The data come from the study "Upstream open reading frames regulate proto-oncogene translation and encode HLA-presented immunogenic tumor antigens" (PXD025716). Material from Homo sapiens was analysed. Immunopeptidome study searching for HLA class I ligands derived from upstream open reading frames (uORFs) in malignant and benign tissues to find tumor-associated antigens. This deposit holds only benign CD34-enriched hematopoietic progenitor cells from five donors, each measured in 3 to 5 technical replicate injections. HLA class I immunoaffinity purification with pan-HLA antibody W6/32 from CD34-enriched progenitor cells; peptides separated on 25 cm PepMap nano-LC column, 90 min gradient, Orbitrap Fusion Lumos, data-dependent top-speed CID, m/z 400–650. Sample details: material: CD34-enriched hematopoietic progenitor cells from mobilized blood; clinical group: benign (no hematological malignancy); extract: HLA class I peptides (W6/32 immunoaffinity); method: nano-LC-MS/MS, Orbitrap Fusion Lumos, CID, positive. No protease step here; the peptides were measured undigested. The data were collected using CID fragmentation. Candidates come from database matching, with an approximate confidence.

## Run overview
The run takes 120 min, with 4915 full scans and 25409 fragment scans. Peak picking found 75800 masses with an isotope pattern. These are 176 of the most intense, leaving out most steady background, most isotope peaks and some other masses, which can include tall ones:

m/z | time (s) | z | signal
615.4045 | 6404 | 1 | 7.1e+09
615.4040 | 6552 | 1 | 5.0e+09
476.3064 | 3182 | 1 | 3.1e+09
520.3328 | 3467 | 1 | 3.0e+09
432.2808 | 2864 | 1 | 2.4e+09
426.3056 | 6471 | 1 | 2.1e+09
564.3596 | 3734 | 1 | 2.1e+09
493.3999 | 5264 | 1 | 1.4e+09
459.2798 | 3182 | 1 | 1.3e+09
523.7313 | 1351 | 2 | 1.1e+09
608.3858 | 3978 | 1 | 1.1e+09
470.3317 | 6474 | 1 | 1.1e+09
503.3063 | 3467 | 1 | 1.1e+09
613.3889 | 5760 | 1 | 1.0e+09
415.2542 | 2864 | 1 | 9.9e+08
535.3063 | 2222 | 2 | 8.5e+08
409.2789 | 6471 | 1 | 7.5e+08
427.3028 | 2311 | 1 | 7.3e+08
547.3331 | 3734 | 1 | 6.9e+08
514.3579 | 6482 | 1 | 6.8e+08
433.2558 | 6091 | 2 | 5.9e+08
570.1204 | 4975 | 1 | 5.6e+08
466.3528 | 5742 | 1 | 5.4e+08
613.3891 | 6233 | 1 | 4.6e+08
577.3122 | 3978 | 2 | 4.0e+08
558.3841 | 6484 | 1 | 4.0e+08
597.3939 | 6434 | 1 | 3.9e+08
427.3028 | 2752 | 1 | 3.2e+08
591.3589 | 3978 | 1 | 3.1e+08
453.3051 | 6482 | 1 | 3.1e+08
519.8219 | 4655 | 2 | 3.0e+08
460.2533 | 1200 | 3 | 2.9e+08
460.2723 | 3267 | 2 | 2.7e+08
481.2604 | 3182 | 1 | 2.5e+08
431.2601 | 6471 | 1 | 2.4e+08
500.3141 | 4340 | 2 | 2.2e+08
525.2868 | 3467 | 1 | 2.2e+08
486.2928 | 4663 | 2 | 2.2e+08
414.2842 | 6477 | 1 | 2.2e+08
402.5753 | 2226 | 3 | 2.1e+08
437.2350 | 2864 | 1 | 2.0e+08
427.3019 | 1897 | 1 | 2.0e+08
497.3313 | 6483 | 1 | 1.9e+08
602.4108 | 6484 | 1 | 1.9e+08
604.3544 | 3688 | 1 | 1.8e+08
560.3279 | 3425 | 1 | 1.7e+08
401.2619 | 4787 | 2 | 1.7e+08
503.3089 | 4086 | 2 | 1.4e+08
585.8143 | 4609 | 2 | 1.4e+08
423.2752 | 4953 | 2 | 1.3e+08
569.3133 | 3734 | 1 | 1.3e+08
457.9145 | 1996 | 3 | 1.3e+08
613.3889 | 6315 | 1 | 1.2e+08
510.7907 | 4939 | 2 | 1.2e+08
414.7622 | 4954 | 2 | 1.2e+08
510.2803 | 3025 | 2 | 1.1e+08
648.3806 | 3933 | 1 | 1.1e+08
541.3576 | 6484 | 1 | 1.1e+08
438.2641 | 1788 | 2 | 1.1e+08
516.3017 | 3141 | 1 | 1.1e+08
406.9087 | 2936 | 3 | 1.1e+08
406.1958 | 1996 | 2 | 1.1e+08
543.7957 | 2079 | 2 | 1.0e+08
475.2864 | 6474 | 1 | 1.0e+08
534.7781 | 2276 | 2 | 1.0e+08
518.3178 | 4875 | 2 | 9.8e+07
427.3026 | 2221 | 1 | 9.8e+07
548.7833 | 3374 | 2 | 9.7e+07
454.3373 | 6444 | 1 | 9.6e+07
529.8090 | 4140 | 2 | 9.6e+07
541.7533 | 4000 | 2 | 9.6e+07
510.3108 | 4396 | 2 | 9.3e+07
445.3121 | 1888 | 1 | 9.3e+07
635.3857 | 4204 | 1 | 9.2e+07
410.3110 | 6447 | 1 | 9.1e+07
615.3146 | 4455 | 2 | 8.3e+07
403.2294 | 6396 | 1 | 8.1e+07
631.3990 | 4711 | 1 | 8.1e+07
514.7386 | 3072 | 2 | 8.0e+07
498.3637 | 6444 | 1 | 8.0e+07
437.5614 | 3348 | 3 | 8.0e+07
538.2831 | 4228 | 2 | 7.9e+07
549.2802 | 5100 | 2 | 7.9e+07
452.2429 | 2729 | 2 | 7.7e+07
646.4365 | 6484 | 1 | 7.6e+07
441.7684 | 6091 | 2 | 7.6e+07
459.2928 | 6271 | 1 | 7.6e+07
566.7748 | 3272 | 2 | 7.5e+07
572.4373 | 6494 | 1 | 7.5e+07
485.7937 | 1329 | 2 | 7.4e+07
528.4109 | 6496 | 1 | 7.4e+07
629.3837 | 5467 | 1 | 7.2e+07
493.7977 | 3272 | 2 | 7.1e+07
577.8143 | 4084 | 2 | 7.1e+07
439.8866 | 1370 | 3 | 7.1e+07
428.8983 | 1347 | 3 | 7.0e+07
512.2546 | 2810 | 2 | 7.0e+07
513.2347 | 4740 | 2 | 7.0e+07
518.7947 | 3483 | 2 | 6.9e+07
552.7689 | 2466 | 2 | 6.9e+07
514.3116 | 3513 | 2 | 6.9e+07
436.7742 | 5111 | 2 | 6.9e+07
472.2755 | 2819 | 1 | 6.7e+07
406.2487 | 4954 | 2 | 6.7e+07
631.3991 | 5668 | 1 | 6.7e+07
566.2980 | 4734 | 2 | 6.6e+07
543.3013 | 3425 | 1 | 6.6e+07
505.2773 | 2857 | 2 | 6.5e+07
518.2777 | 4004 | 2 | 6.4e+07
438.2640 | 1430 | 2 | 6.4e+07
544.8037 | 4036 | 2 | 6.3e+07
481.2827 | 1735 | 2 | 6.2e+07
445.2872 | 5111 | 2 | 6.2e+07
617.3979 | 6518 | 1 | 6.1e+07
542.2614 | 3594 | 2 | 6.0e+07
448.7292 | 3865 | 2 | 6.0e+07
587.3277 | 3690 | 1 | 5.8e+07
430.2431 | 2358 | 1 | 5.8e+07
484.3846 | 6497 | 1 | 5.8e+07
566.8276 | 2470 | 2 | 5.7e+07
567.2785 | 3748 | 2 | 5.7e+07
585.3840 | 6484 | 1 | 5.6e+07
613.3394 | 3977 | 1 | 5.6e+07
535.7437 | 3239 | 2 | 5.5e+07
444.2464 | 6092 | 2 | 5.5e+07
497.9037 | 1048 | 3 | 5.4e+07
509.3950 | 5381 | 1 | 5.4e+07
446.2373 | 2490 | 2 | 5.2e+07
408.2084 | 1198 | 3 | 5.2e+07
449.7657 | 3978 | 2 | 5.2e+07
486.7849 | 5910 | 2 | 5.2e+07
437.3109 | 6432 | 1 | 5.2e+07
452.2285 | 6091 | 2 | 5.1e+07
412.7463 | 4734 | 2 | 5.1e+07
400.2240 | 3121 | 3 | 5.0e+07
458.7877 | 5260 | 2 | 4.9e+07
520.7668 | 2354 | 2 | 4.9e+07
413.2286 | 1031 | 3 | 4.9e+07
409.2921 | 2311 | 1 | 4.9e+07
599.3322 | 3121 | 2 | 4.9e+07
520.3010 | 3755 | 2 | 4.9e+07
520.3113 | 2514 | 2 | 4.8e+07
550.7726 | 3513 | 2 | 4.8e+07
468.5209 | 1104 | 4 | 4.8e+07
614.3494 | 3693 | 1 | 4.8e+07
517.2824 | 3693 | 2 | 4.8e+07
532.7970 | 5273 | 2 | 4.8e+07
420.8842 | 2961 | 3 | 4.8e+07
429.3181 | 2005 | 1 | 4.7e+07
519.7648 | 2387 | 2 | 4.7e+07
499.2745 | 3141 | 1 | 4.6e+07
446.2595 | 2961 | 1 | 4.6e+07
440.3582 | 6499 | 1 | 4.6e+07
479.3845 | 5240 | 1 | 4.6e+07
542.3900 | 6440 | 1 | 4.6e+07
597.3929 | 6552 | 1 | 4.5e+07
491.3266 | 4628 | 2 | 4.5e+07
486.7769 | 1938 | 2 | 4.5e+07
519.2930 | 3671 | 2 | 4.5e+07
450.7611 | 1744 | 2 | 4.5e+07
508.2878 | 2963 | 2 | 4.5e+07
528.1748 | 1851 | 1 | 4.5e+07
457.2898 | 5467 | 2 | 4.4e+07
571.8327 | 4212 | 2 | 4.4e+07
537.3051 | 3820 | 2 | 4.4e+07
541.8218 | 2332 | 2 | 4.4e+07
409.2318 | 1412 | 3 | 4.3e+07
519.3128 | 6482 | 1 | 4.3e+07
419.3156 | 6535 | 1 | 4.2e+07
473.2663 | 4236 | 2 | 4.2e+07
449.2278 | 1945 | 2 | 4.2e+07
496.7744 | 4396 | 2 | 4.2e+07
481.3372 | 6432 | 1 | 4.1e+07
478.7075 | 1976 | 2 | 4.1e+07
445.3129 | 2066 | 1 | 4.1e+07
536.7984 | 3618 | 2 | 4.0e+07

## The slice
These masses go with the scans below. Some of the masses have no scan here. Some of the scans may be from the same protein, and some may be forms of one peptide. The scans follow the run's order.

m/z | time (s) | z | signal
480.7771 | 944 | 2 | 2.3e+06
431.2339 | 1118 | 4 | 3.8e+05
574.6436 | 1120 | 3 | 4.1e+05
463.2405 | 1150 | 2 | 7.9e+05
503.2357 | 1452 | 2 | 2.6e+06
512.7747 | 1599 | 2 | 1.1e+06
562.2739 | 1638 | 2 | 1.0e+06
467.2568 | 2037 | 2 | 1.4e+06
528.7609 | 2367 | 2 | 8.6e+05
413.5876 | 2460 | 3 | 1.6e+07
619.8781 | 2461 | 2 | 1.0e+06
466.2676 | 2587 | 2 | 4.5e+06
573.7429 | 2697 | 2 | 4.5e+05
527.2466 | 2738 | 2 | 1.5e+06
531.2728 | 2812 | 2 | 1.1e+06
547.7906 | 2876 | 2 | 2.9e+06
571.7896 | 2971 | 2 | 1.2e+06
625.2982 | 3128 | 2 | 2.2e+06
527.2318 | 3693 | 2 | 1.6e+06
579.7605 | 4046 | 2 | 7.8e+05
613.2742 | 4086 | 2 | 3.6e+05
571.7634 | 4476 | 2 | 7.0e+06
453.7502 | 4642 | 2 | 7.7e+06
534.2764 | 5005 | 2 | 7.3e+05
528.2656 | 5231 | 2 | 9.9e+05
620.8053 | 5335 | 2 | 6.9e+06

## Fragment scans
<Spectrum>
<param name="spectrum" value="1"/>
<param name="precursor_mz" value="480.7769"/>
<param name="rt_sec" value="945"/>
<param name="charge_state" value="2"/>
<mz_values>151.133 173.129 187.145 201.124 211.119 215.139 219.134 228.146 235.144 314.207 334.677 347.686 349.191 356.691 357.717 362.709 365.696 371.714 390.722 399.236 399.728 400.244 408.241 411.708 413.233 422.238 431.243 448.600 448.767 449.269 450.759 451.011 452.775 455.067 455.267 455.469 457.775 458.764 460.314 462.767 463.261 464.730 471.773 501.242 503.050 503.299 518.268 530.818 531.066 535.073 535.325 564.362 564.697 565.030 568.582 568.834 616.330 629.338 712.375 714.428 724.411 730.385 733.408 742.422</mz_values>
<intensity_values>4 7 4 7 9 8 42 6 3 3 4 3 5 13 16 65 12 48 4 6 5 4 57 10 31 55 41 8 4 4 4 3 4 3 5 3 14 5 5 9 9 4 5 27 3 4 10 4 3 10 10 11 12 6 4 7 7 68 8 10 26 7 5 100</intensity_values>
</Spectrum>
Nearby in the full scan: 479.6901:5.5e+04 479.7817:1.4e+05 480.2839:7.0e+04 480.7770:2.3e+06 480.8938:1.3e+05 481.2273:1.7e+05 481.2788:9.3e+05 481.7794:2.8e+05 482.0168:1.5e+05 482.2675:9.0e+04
Labelled peaks:
- 742.422: b7
- 629.338: b6
- 362.709: b7-H2O 2+
- 422.238: b8 2+
- 371.714: b7 2+
- 219.134: y2
- 413.233: b8-H2O 2+
- 501.242: b5
- 724.411: b7-H2O
- 714.428: a7
- 211.119: b2-NH3
- 215.139: int. IT
- 201.124: y2-H2O
- 228.146: b2
- 471.773: precursor-H2O 2+
- 733.408: y7
- 460.314: y4
- 187.145: int. IT-CO
- 314.207: y3-H2O
Leading candidate: ARSGEKITV (very strong)

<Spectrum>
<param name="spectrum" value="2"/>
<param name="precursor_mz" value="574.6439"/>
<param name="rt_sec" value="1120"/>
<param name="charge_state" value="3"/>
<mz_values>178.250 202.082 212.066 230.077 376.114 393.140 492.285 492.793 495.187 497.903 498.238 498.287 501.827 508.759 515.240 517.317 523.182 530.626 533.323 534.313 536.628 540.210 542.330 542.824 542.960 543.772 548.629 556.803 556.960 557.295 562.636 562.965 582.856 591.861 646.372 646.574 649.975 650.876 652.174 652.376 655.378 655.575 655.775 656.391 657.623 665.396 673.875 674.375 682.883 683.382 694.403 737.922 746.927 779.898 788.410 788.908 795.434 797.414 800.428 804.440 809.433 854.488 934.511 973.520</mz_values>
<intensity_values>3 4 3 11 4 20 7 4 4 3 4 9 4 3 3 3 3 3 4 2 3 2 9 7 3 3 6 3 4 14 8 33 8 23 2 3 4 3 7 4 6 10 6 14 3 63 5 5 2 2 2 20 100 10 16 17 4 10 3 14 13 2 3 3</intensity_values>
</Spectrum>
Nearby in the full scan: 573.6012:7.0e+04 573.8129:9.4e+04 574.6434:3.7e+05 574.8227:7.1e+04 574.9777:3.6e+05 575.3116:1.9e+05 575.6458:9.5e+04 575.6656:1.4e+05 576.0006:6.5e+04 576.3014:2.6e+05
Labelled peaks:
- 746.927: y12 2+
- 665.396: y11 2+
- 591.861: y10 2+
- 393.140: b3
- 788.908: b13 2+ iso1
- 788.410: b13 2+
- 804.440: y13 2+
- 230.077: b2
- 779.898: b13-NH3 2+
- 498.287: y12 3+
- 542.330: y9 2+
- 795.434: y13-H2O 2+
- 492.793: y8 2+
- 376.114: b3-NH3
- 202.082: a2
- 536.628: y13 3+
- 212.066: b2-H2O
- 523.182: b4-NH3
- 540.210: b4
Leading candidate: NDYFVVHMKQKGKK (very strong)

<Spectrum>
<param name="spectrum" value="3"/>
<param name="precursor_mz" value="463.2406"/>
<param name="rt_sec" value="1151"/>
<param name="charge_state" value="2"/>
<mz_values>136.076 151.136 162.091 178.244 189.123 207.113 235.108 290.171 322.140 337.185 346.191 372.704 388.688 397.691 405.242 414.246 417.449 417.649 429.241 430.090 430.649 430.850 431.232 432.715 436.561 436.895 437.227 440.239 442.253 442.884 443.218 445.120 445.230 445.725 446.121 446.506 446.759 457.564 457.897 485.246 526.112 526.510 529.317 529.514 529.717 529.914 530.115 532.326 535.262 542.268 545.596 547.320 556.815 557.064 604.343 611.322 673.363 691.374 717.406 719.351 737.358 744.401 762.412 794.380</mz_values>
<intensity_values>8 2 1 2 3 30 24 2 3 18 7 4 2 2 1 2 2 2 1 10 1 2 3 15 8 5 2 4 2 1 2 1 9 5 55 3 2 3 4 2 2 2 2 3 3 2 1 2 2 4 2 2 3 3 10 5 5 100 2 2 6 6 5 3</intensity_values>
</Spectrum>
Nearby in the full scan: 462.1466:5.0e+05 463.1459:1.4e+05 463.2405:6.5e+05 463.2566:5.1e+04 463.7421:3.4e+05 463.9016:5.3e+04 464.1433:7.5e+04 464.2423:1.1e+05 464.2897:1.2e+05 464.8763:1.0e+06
Labelled peaks:
- 691.374: y7
- 207.113: a2
- 235.108: b2
- 337.185: y7-H2O 2+
- 604.343: y6
- 136.076: Imm-Y
- 346.191: y7 2+
- 744.401: y8-H2O
- 737.358: b7
- 762.412: y8
- 673.363: y7-H2O
- 372.704: y8-H2O 2+
- 322.140: b3
- 794.380: b8
- 189.123: y2
- 388.688: b8-H2O 2+
- 547.320: y5
- 719.351: b7-H2O
- 397.691: b8 2+
- 290.171: y3
- 535.262: b5
Leading candidate: YASGRTTGI (very strong)

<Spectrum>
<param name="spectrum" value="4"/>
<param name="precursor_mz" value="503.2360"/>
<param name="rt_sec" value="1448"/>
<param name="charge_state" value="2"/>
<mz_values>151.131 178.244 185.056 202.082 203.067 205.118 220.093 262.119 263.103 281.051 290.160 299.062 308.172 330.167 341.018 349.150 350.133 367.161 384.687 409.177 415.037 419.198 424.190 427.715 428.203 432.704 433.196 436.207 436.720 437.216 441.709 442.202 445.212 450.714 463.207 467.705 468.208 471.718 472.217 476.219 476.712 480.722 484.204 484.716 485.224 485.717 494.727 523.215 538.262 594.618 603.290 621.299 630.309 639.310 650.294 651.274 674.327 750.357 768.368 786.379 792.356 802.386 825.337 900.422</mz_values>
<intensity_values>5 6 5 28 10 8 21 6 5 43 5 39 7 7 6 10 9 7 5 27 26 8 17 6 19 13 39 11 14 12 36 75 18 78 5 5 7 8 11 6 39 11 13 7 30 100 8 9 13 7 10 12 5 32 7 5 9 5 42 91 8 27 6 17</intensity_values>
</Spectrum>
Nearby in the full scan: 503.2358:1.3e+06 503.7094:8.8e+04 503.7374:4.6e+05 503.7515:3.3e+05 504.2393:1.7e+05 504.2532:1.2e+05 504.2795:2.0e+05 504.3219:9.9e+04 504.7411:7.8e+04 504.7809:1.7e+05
Labelled peaks:
- 786.379: b7
- 450.714: b8 2+
- 442.202: b8-NH3 2+
- 768.368: b7-H2O
- 441.709: b8-H2O 2+
- 639.310: b6
- 202.082: y2-H2O
- 409.177: y7-H2O 2+
- 220.093: y2
- 900.422: b8
- 538.262: b5
- 437.216: b4
- 621.299: b6-H2O
- 203.067: y2-NH3
- 349.150: y3-H2O
- 350.133: y3-NH3
- 494.727: precursor-NH3 2+
- 367.161: y3
- 308.172: b3
- 468.208: y4
- 262.119: int. FN
- 290.160: b3-H2O
- 384.687: b7-H2O 2+
Leading candidate: GIHETTFNS (very strong)
Likely interfering peptide: GRYPEAQSV [z=2] - y2 205.118, b5 603.290, y6 630.309, b6 674.327, b7 802.386

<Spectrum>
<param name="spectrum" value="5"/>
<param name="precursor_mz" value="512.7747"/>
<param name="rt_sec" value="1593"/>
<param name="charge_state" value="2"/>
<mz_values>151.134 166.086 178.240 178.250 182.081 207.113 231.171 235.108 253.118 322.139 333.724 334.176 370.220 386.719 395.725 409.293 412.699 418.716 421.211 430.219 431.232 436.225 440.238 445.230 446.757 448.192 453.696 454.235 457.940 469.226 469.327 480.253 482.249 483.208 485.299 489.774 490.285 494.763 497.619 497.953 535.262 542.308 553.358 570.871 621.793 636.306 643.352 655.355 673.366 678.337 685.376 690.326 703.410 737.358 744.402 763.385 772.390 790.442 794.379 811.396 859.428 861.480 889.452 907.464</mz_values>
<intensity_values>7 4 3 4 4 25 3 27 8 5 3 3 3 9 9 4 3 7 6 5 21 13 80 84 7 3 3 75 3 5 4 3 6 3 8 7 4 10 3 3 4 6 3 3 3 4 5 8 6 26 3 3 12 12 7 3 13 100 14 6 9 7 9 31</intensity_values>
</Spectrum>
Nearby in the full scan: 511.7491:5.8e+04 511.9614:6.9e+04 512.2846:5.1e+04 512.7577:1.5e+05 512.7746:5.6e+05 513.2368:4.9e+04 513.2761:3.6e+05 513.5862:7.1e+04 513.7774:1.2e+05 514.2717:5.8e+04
Compared with scan 3, this peptide measures about 99.07 Da heavier. Recurring here: scan 3's b2, b3, b5, b7 and b8. Moved by the same mass, divided by the ion's charge: that scan's y6 to 703.410 (y7 here), y7 to 790.442 (y8 here), y7 2+ to 395.725 (y8 2+ here), y8 to 861.480 (y9 here).
Labelled peaks:
- 790.442: y8
- 445.230: b9-H2O 2+
- 454.235: b9 2+
- 907.464: b9
- 235.108: b2
- 207.113: a2
- 794.379: b8
- 737.358: b7
- 703.410: y7
- 889.452: b9-H2O
- 386.719: y8-H2O 2+
- 395.725: y8 2+
- 861.480: y9
- 322.139: b3
- 535.262: b5
- 636.306: b6
- 490.285: y5
- 231.171: y2
Leading candidate: YASGRTTGIV (very strong)
Likely interfering peptide: NVRTATESF [z=2] - y1 166.086, y2 253.118, b3 370.220, y4 483.208, b5 542.308, b6 643.352, b7 772.390, y7 811.396, b8 859.428

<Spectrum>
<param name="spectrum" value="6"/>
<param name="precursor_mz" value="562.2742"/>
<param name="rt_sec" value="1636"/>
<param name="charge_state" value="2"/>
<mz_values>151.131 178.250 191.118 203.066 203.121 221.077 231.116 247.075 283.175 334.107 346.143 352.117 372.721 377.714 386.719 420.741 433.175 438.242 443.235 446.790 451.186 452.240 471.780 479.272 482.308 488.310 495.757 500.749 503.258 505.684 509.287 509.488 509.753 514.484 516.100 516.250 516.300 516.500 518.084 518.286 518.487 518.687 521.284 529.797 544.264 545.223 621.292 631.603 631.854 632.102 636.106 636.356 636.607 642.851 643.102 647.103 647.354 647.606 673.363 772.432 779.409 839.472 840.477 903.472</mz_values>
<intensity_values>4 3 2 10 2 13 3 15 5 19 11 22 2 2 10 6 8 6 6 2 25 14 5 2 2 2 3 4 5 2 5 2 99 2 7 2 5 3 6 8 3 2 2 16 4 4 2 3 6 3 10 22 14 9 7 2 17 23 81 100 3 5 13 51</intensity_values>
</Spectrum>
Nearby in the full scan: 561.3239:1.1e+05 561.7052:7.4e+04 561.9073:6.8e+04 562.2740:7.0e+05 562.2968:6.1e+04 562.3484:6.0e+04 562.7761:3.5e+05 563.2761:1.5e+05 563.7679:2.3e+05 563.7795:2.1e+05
Labelled peaks:
- 772.432: b8
- 509.753: b10 2+
- 673.363: b7
- 903.472: b9
- 451.186: y4
- 352.117: y3
- 334.107: y3-H2O
- 247.075: int. MD
- 452.240: b9 2+
- 221.077: y2
- 346.143: int. VMD
- 203.066: y2-H2O
- 386.719: b8 2+
- 433.175: y4-H2O
- 443.235: b9-H2O 2+
- 503.258: b5
- 500.749: b10-H2O 2+
- 231.116: int. VM
- 377.714: b8-H2O 2+
- 203.121: int. VM-CO
- 621.292: y6
Leading candidate: SGRTTGIVMDS (very strong)

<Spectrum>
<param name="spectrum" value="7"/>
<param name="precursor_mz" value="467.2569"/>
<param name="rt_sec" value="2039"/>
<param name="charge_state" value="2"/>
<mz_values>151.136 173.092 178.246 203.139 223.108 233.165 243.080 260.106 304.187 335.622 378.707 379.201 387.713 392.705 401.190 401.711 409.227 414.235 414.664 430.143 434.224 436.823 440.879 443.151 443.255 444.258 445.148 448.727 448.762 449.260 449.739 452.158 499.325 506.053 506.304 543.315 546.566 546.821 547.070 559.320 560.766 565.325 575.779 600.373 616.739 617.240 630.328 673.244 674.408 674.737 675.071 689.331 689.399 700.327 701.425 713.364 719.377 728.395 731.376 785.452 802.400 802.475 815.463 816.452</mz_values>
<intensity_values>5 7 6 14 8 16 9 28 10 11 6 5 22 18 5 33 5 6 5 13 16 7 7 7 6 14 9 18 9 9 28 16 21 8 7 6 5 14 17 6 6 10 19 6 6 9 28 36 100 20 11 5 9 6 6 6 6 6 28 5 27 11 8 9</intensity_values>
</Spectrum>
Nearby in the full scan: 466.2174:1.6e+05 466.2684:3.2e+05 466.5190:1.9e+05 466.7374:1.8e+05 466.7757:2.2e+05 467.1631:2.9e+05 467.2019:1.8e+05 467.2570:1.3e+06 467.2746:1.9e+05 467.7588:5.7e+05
Labelled peaks:
- 674.408: y6
- 401.711: b7 2+
- 731.376: b6
- 630.328: b5
- 260.106: b2
- 392.705: b7-H2O 2+
- 203.139: y2
- 304.187: y3
- 243.080: b2-NH3
- 713.364: b6-H2O
Leading candidate: MQKEITAL (strong)

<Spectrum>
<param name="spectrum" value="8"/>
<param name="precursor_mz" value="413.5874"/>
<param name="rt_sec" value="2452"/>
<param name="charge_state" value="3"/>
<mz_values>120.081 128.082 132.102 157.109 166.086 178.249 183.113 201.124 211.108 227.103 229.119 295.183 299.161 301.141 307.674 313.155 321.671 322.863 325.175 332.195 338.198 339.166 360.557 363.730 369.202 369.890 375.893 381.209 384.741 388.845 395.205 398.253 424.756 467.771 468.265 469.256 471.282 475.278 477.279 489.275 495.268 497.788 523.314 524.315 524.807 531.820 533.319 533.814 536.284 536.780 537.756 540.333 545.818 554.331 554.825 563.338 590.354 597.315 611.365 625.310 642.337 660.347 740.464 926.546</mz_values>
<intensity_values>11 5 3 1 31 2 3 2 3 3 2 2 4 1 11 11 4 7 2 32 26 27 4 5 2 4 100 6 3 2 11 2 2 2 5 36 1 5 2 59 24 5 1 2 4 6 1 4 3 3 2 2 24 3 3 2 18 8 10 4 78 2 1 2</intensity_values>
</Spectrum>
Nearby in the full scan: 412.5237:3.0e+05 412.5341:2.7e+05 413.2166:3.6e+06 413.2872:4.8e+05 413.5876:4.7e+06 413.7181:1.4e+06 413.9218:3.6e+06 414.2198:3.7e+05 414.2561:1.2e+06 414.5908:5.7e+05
Labelled peaks:
- 489.275: b7-NH3 2+
- 545.818: b8-NH3 2+
- 497.788: b7 2+
- 384.741: b5 2+
- 132.102: y1
- 554.331: b8 2+
- 424.756: b6-NH3 2+
- 926.546: y7
- 157.109: b2 2+
- 471.282: y4
- 740.464: y6
- 533.319: y8-NH3 2+
Leading candidate: RRWLRPELL (very strong)

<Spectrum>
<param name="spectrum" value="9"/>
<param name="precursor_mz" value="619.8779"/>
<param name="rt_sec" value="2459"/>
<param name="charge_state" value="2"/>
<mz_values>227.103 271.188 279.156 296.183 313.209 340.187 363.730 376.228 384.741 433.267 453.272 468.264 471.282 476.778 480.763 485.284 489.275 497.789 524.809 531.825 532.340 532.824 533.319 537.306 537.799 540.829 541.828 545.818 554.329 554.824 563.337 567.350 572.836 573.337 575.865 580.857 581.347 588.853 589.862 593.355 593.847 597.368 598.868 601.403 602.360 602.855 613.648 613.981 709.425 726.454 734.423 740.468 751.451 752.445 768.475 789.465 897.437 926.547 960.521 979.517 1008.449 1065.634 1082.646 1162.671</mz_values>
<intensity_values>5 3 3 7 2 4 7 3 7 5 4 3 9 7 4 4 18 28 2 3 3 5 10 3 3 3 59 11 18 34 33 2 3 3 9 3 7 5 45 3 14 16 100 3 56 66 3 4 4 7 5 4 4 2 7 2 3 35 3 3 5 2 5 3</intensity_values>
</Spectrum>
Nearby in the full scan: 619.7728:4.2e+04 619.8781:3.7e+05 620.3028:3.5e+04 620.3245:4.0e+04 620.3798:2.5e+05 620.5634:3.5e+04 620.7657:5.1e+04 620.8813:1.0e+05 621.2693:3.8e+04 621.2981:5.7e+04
The same neutral mass as scan 8, at another charge and at about the same time. The peaks in common include scan 8's b5 2+, b7 2+, b8 2+, y4, y6 and y7.
Labelled peaks:
- 541.828: y8 2+
- 926.547: y7
- 497.789: b7 2+
- 554.329: b8 2+
- 489.275: b7-NH3 2+
- 545.818: b8-NH3 2+
- 533.319: y8-NH3 2+
- 471.282: y4
- 768.475: b5
- 384.741: b5 2+
- 296.183: b2-NH3
- 1082.646: y8
- 532.824: y8-H2O 2+
- 433.267: b6 2+
- 340.187: int. PEL
- 740.468: y6
- 751.451: b5-NH3
- 453.272: y4-H2O
- 376.228: b5-NH3 2+
- 313.209: b2
Leading candidate: RRWLRPELL (very strong)

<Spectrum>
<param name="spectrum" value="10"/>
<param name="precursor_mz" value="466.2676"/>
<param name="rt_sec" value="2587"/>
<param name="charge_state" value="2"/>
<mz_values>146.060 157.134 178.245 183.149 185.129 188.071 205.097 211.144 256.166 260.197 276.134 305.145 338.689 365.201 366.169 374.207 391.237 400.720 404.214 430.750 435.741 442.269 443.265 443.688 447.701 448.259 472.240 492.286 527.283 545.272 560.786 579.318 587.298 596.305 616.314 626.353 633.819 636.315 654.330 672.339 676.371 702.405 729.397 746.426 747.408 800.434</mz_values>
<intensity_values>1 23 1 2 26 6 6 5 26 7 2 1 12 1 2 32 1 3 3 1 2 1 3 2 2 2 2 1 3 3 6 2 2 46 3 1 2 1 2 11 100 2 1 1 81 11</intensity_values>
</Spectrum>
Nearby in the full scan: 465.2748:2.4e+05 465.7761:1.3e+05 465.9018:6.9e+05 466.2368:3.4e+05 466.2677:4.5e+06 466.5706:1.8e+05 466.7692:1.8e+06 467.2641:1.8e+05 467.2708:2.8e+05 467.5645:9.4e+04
Labelled peaks:
- 676.371: y6
- 747.408: y7
- 374.207: y7 2+
- 256.166: b3
- 185.129: b2
- 157.134: a2
- 338.689: y6 2+
- 800.434: b8
- 672.339: b7
- 260.197: y2
- 545.272: int. PSTMK
- 400.720: b8 2+
- 654.330: b7-H2O
- 579.318: y5
- 365.201: y7-H2O 2+
- 430.750: y8 2+
- 391.237: y3
- 492.286: y4
- 729.397: y7-H2O
Leading candidate: ALAPSTMKI (very strong)

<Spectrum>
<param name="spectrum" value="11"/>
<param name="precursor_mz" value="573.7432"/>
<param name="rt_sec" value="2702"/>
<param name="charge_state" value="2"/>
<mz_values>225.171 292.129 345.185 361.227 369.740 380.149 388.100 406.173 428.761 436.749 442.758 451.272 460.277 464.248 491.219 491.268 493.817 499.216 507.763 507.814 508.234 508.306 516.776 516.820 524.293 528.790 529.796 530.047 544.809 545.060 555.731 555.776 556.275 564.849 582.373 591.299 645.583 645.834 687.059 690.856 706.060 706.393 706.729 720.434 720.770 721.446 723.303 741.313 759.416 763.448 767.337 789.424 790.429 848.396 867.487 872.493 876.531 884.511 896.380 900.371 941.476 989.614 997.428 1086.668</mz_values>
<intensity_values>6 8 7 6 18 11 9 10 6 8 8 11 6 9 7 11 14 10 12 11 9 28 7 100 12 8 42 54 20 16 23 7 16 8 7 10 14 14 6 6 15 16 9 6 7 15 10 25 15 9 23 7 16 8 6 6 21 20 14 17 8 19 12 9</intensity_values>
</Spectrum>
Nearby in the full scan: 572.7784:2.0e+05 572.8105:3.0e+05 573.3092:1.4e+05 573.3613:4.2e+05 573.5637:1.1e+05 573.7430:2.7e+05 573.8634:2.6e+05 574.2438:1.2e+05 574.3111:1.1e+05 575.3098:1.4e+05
Labelled peaks:
- 741.313: y6
- 767.337: b6
- 896.380: b7
- 997.428: b8
- 380.149: y3
- 406.173: b3
- 723.303: y6-H2O
- 292.129: b2
Leading candidate: QYNPTYETM (strong)

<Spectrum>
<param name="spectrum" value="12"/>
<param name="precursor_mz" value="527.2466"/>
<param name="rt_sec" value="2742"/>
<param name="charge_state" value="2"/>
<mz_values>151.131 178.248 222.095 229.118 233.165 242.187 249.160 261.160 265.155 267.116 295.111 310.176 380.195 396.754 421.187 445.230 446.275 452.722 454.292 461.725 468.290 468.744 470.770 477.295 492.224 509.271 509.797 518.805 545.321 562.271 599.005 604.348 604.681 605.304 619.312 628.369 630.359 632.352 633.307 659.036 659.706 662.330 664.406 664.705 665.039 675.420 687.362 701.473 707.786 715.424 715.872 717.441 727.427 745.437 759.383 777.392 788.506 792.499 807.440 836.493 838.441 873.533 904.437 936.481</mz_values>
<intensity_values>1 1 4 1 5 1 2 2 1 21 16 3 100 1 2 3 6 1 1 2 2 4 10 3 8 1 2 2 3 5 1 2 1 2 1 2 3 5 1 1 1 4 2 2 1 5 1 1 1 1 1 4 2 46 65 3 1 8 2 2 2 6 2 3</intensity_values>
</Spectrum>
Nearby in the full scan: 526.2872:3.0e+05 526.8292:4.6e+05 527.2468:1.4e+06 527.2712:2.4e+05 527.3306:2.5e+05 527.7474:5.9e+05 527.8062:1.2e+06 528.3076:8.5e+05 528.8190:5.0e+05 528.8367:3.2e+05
Labelled peaks:
- 380.195: y7 2+
- 759.383: y7
- 267.116: a2
- 295.111: b2
- 492.224: y4
- 562.271: b5
- 662.330: y6
- 461.725: y8 2+
- 421.187: y3
- 605.304: y5
- 904.437: b8
- 633.307: b6
- 452.722: b8 2+
Leading candidate: MYPGIADRM (very strong)

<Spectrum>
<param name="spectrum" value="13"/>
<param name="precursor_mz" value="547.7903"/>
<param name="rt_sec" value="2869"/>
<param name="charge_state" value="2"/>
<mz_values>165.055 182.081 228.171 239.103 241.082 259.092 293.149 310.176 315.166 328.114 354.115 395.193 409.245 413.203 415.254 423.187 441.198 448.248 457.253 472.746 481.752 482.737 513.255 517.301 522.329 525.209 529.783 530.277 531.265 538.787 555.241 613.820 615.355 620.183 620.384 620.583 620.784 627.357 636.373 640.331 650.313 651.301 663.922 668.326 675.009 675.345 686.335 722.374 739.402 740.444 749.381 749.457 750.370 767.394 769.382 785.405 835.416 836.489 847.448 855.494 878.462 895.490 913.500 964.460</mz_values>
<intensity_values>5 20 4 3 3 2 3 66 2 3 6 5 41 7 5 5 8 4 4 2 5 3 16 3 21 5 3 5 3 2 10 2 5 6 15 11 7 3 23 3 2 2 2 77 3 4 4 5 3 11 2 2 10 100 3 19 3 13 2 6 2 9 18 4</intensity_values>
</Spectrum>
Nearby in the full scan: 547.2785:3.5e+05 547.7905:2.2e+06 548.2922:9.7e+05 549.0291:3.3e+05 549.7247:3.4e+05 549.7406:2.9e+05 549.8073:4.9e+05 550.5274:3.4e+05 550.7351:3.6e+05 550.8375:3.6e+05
Labelled peaks:
- 767.394: b7-H2O
- 668.326: b6-H2O
- 310.176: y2
- 409.245: y3
- 636.373: y5
- 522.329: y4
- 182.081: y1
- 785.405: b7
- 913.500: b8
- 836.489: y7
- 555.241: b5-H2O
- 895.490: b8-H2O
- 441.198: b4-H2O
- 686.335: b6
- 457.253: b8 2+
- 228.171: int. VK
- 448.248: b8-H2O 2+
- 293.149: y2-NH3
- 241.082: b2-H2O
- 328.114: b3-H2O
- 538.787: precursor-H2O 2+
- 749.457: y6
- 259.092: b2
- 315.166: int. SLN
Leading candidate: EESLNIVKY (very strong)

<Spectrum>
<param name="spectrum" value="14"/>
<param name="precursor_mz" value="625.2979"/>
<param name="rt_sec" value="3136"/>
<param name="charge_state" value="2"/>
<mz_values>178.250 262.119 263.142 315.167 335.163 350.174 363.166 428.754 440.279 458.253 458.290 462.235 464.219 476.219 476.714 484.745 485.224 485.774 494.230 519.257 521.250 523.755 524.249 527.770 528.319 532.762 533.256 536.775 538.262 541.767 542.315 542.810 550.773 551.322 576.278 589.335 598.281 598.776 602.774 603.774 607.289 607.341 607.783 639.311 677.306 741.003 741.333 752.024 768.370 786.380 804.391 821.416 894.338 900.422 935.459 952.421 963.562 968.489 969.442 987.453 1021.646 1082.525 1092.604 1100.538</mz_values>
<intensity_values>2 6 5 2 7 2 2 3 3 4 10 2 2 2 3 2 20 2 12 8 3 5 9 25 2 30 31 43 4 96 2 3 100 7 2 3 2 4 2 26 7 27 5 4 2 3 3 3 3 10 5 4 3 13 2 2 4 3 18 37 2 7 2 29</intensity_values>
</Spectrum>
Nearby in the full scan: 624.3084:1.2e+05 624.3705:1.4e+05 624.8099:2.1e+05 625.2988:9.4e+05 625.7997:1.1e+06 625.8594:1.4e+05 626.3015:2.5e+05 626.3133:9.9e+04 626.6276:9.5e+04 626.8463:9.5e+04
Against scan 4, this peptide measures about 244.12 Da heavier. Recurring here: that scan's b5, b6, b7 and b8. Shifted by that mass: scan 4's y2 to 464.219 (y4 here).
Labelled peaks:
- 550.773: b10 2+
- 541.767: b10-H2O 2+
- 987.453: b9
- 1100.538: b10
- 485.224: b9-H2O 2+
- 969.442: b9-H2O
- 900.422: b8
- 494.230: b9 2+
- 786.380: b7
- 1082.525: b10-H2O
- 262.119: int. FN
- 263.142: y2
- 639.311: b6
- 538.262: b5
- 768.370: b7-H2O
- 464.219: y4
- 350.174: y3
- 315.167: int. NSI
- 462.235: int. FNSI
- 363.166: int. TFN
Leading candidate: GIHETTFNSIM (very strong)

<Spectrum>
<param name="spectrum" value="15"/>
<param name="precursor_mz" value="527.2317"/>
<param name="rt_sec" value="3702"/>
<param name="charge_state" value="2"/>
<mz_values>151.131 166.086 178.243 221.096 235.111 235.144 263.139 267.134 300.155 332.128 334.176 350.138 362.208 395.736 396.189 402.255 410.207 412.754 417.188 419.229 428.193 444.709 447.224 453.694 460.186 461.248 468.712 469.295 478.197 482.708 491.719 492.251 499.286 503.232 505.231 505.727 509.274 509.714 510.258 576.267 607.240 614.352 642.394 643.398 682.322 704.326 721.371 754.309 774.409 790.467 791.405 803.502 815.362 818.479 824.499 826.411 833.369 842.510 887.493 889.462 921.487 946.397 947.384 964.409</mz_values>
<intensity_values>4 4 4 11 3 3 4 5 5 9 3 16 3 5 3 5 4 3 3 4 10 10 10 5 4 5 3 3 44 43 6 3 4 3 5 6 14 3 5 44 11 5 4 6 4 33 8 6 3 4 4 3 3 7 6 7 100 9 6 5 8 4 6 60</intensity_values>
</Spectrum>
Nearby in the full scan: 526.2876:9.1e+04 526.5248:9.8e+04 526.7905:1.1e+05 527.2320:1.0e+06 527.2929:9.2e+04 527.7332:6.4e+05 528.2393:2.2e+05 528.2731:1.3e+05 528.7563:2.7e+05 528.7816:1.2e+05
Labelled peaks:
- 833.369: b7
- 964.409: b8
- 576.267: b5
- 478.197: y4
- 704.326: b6
- 350.138: y3
- 607.240: y5
- 221.096: y2
- 447.224: b4
- 332.128: y3-H2O
- 754.309: y6
- 947.384: b8-NH3
- 300.155: b3
- 505.231: int. LDFE
- 419.229: a4
- 946.397: b8-H2O
- 460.186: y4-H2O
- 815.362: b7-H2O
Leading candidate: ALDFEQEMA (very strong)

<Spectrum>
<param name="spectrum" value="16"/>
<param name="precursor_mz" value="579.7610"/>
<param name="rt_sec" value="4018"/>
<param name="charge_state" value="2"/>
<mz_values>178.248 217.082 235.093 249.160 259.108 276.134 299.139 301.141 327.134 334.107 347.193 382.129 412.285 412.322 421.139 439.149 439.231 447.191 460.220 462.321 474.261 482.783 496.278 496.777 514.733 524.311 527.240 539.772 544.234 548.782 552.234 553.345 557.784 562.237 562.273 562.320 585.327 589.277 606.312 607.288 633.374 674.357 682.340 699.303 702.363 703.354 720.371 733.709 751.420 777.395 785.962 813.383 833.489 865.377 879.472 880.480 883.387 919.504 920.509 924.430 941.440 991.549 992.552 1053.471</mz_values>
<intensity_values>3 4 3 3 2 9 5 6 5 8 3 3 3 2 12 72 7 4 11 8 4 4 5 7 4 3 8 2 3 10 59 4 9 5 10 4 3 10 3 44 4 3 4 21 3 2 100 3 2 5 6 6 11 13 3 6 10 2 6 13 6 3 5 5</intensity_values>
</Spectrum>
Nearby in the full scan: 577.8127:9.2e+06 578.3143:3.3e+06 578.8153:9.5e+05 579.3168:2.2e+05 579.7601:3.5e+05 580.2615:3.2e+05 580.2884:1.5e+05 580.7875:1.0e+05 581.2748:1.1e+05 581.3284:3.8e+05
Labelled peaks:
- 720.371: b6
- 439.149: y4
- 552.234: y5
- 607.288: b5
- 699.303: y6
- 865.377: y8-H2O
- 924.430: b8
- 421.139: y4-H2O
- 460.220: b4
- 589.277: b5-H2O
- 883.387: y8
- 276.134: b2
- 334.107: int. GM(+15.99)E
- 777.395: b7
- 1053.471: b9
- 217.082: y2-H2O
- 447.191: int. LGM(+15.99)E
- 235.093: y2
- 382.129: y3
- 702.363: b6-H2O
- 259.108: b2-NH3
Leading candidate: FQPSFLGM(+15.99)ES (weak); else FQPSFIGM(+15.99)ES (weak)
The sequence fits with Ile and with Leu.

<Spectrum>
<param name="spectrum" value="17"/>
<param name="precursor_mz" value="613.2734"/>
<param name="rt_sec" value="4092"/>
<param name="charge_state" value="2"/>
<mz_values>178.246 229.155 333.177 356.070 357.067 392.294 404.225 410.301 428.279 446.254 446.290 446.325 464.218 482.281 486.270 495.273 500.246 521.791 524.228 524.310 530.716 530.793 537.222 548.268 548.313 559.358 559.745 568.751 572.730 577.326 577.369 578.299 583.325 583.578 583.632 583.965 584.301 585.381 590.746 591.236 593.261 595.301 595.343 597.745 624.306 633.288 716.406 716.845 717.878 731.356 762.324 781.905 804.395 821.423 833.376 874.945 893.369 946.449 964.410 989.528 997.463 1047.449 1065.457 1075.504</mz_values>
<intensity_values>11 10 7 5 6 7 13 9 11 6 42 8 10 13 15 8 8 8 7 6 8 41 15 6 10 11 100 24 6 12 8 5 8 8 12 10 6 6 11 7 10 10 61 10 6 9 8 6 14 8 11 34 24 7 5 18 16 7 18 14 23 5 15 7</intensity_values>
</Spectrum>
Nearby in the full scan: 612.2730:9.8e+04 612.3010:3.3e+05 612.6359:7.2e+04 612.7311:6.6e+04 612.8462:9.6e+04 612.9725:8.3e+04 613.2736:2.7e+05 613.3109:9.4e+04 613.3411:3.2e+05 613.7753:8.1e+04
Labelled peaks:
- 964.410: b8
- 893.369: b7
- 1065.457: b9
- 762.324: b6
- 464.218: y5
- 593.261: y6
- 633.288: b5
- 333.177: y4
- 1047.449: b9-H2O
Leading candidate: LDFEQEMATAA (strong)

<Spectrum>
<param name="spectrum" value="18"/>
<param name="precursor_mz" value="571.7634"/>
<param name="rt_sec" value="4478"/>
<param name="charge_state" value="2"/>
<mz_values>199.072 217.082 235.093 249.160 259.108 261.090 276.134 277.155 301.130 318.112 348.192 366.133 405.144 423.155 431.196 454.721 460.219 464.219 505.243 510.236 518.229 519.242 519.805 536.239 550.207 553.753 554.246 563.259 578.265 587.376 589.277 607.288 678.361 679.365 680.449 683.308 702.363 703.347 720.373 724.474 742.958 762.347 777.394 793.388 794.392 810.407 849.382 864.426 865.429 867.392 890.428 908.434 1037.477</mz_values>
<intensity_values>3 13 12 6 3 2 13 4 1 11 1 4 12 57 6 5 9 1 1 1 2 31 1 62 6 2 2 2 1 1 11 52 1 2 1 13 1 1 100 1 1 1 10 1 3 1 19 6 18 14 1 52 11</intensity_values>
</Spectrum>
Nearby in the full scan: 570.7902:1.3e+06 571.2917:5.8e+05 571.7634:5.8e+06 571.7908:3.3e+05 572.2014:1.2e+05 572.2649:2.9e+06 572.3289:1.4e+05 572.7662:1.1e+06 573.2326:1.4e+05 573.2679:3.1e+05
Labelled peaks:
- 720.373: b6
- 536.239: y5
- 423.155: y4
- 607.288: b5
- 908.434: b8
- 849.382: y8-H2O
- 867.392: y8
- 276.134: b2
- 217.082: y2-H2O
- 683.308: y6
- 235.093: y2
- 405.144: y4-H2O
- 589.277: b5-H2O
- 318.112: int. GME
- 1037.477: b9
- 777.394: b7
- 460.219: b4
- 431.196: int. LGME
- 366.133: y3
- 259.108: b2-NH3
- 518.229: y5-H2O
- 261.090: int. ME
- 702.363: b6-H2O
- 890.428: b8-H2O
- 348.192: int. SFL
- 703.347: b6-NH3
Leading candidate: FQPSFLGMES (weak); else FQPSFIGMES (weak)
The sequence fits with Ile and with Leu.

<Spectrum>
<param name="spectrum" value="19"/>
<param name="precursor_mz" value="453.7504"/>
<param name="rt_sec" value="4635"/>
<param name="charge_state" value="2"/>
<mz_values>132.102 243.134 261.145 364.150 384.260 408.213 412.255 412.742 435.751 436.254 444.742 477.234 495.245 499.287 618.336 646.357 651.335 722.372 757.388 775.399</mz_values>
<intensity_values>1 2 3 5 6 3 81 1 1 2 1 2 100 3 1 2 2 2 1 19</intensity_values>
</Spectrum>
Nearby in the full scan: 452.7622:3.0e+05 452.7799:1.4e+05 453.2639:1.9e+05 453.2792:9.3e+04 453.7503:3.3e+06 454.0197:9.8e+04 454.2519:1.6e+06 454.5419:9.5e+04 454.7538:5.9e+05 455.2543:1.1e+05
Labelled peaks:
- 495.245: y4
- 412.255: b5
- 775.399: b8
- 384.260: a5
- 364.150: int. SFE
- 499.287: b6
- 408.213: y3
- 261.145: y2
- 243.134: y2-H2O
- 477.234: y4-H2O
- 646.357: b7
- 722.372: y7
- 651.335: y6
- 757.388: b8-H2O
- 444.742: precursor-H2O 2+
- 132.102: y1
Leading candidate: ALAGVSFEI (very strong)

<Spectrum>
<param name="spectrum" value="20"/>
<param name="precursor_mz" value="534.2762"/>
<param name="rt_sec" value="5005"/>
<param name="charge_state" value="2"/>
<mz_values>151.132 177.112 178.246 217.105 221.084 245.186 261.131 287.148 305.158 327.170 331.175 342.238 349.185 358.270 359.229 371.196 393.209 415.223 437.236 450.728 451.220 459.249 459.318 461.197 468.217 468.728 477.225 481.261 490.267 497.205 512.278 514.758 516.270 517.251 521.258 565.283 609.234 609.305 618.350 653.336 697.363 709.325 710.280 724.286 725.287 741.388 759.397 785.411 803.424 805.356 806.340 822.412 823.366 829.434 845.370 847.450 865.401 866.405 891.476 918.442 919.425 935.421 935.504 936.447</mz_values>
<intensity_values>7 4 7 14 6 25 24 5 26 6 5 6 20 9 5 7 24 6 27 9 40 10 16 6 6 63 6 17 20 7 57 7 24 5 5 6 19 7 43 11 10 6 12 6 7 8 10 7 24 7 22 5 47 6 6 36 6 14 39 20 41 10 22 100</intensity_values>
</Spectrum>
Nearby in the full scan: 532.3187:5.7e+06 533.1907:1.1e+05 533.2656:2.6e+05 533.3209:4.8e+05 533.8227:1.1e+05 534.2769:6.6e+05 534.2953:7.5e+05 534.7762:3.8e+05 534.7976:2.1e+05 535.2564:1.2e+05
Labelled peaks:
- 936.447: b8
- 823.366: b7
- 919.425: b8-NH3
- 245.186: y2
- 806.340: b7-NH3
- 918.442: b8-H2O
- 609.234: b5
- 459.318: y4
- 710.280: b6
- 358.270: y3
- 805.356: b7-H2O
Leading candidate: FMDNTTLLI (strong)

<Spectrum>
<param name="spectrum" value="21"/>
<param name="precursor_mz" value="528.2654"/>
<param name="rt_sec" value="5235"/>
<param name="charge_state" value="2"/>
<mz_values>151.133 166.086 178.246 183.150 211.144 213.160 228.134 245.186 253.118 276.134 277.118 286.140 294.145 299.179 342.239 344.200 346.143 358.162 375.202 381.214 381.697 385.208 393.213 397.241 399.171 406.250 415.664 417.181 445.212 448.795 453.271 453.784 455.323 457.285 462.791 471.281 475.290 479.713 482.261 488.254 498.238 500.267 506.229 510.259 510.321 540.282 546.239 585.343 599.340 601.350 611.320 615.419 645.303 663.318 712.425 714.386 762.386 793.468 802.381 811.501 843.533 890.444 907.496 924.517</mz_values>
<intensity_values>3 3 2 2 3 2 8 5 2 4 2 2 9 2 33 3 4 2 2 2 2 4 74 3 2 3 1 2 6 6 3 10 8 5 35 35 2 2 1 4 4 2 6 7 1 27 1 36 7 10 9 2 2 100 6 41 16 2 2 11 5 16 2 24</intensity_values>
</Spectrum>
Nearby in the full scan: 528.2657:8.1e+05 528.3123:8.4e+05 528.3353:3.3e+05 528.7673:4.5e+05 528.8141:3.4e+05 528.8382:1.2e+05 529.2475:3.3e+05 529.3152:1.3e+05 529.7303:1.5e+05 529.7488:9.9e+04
Labelled peaks:
- 663.318: b6
- 393.213: y3
- 540.282: y4
- 890.444: b8
- 762.386: b7
- 611.320: y5
- 294.145: y2
- 228.134: int. VQ
- 445.212: b4
- 498.238: b5-H2O
- 346.143: b3
- 276.134: y2-H2O
- 166.086: y1
- 417.181: int. MDVA
- 277.118: y2-NH3
- 286.140: int. DVA
- 375.202: y3-H2O
- 645.303: b6-H2O
Leading candidate: VMDVAFVQF (very strong)
Likely interfering peptide: VLMLQEPLL [z=2] - b2 213.160, y2 245.186, y3 342.239, b3 344.200, b4 457.285, y4 471.281, b5 585.343, y5 599.340, y6 712.425, b6 714.386, b8 924.517

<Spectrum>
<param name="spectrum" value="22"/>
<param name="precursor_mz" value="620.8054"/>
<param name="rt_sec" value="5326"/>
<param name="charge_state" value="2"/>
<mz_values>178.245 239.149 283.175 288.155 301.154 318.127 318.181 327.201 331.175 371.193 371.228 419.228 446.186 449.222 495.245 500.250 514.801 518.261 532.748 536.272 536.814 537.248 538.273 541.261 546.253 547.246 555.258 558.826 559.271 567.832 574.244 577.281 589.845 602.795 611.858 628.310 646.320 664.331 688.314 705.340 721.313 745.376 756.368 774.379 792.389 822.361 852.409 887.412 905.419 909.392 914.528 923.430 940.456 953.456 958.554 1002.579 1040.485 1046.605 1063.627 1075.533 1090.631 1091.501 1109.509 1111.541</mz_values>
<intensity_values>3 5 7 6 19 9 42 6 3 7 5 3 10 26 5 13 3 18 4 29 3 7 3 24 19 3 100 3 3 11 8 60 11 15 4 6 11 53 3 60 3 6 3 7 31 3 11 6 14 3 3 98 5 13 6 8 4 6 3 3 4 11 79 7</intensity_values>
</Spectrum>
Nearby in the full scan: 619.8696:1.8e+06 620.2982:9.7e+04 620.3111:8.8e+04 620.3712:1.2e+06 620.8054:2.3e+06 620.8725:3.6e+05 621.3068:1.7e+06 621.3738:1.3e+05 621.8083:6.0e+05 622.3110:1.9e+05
Labelled peaks:
- 923.430: b8
- 1109.509: b9
- 577.281: y4
- 705.340: y5
- 664.331: b6
- 318.181: y2
- 792.389: b7
- 536.272: b5
- 449.222: y3
- 518.261: b5-H2O
- 905.419: b8-H2O
- 953.456: y7
- 1091.501: b9-H2O
- 852.409: y6
- 646.320: b6-H2O
- 446.186: int. QMW
- 318.127: int. MW
- 574.244: int. QQMW
- 774.379: b7-H2O
- 371.193: b4-H2O
- 288.155: b3
- 1040.485: y8
- 688.314: y5-NH3
- 559.271: y4-H2O
Leading candidate: SLSTFQQMWI (very strong)

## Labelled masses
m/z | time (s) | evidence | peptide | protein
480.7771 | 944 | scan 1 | ARSGEKITV | NOMO2 (or a close relative)
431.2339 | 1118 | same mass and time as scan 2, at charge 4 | NDYFVVHMKQKGKK | S100A10
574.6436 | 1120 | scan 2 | NDYFVVHMKQKGKK | S100A10
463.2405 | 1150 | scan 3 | YASGRTTGI | ACTG1 (or a close relative)
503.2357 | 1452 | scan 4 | GIHETTFNS | ACTG1 (or a close relative)
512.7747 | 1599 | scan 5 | YASGRTTGIV | ACTG1 (or a close relative)
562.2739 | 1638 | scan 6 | SGRTTGIVMDS | ACTG1 (or a close relative)
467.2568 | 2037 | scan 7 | MQKEITAL | ACTG1 (or a close relative)
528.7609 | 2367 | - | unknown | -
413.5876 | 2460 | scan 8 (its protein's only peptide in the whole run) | RRWLRPELL | ZNF394 (rests on one peptide)
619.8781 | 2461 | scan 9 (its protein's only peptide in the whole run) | RRWLRPELL | ZNF394 (rests on one peptide)
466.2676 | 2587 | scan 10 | ALAPSTMKI | ACTG1 (or a close relative)
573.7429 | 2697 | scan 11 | QYNPTYETM | CDC40
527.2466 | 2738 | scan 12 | MYPGIADRM | ACTG1 (or a close relative)
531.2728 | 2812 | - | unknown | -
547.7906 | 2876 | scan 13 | EESLNIVKY | CCZ1
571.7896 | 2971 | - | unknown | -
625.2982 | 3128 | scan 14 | GIHETTFNSIM | ACTG1 (or a close relative)
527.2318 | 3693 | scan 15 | ALDFEQEMA | ACTG1 (or a close relative)
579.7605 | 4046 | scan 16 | FQPSFLGM(+15.99)ES (I or L uncertain) | ACTG1 (or a close relative)
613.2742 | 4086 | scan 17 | LDFEQEMATAA | ACTG1 (or a close relative)
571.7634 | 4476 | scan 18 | FQPSFLGMES (I or L uncertain) | ACTG1 (or a close relative)
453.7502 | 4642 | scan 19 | ALAGVSFEI | NOMO2 (or a close relative)
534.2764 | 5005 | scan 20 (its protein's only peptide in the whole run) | FMDNTTLLI | NEK9 (rests on one peptide)
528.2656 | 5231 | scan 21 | VMDVAFVQF | NOMO2 (or a close relative)
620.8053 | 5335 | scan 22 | SLSTFQQMWI | ACTG1 (or a close relative)

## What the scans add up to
- Scans 1, 19 and 21: 3 peptides of BOS complex subunit NOMO2 (NOMO2, Q5JPE7). These scans cover residues 493-501, 757-765 and 874-882 of its 1267 residues. Each could also come from a close relative.
- Scans 3, 4, 5, 6, 7, 10, 12, 14, 15, 16, 17, 18 and 22: 12 peptides of Actin, cytoplasmic 2 (ACTG1, P63261). These scans cover residues 143-155, 220-231, 262-271, 273-283, 305-327 and 348-357 of its 375 residues. Each could also come from a close relative.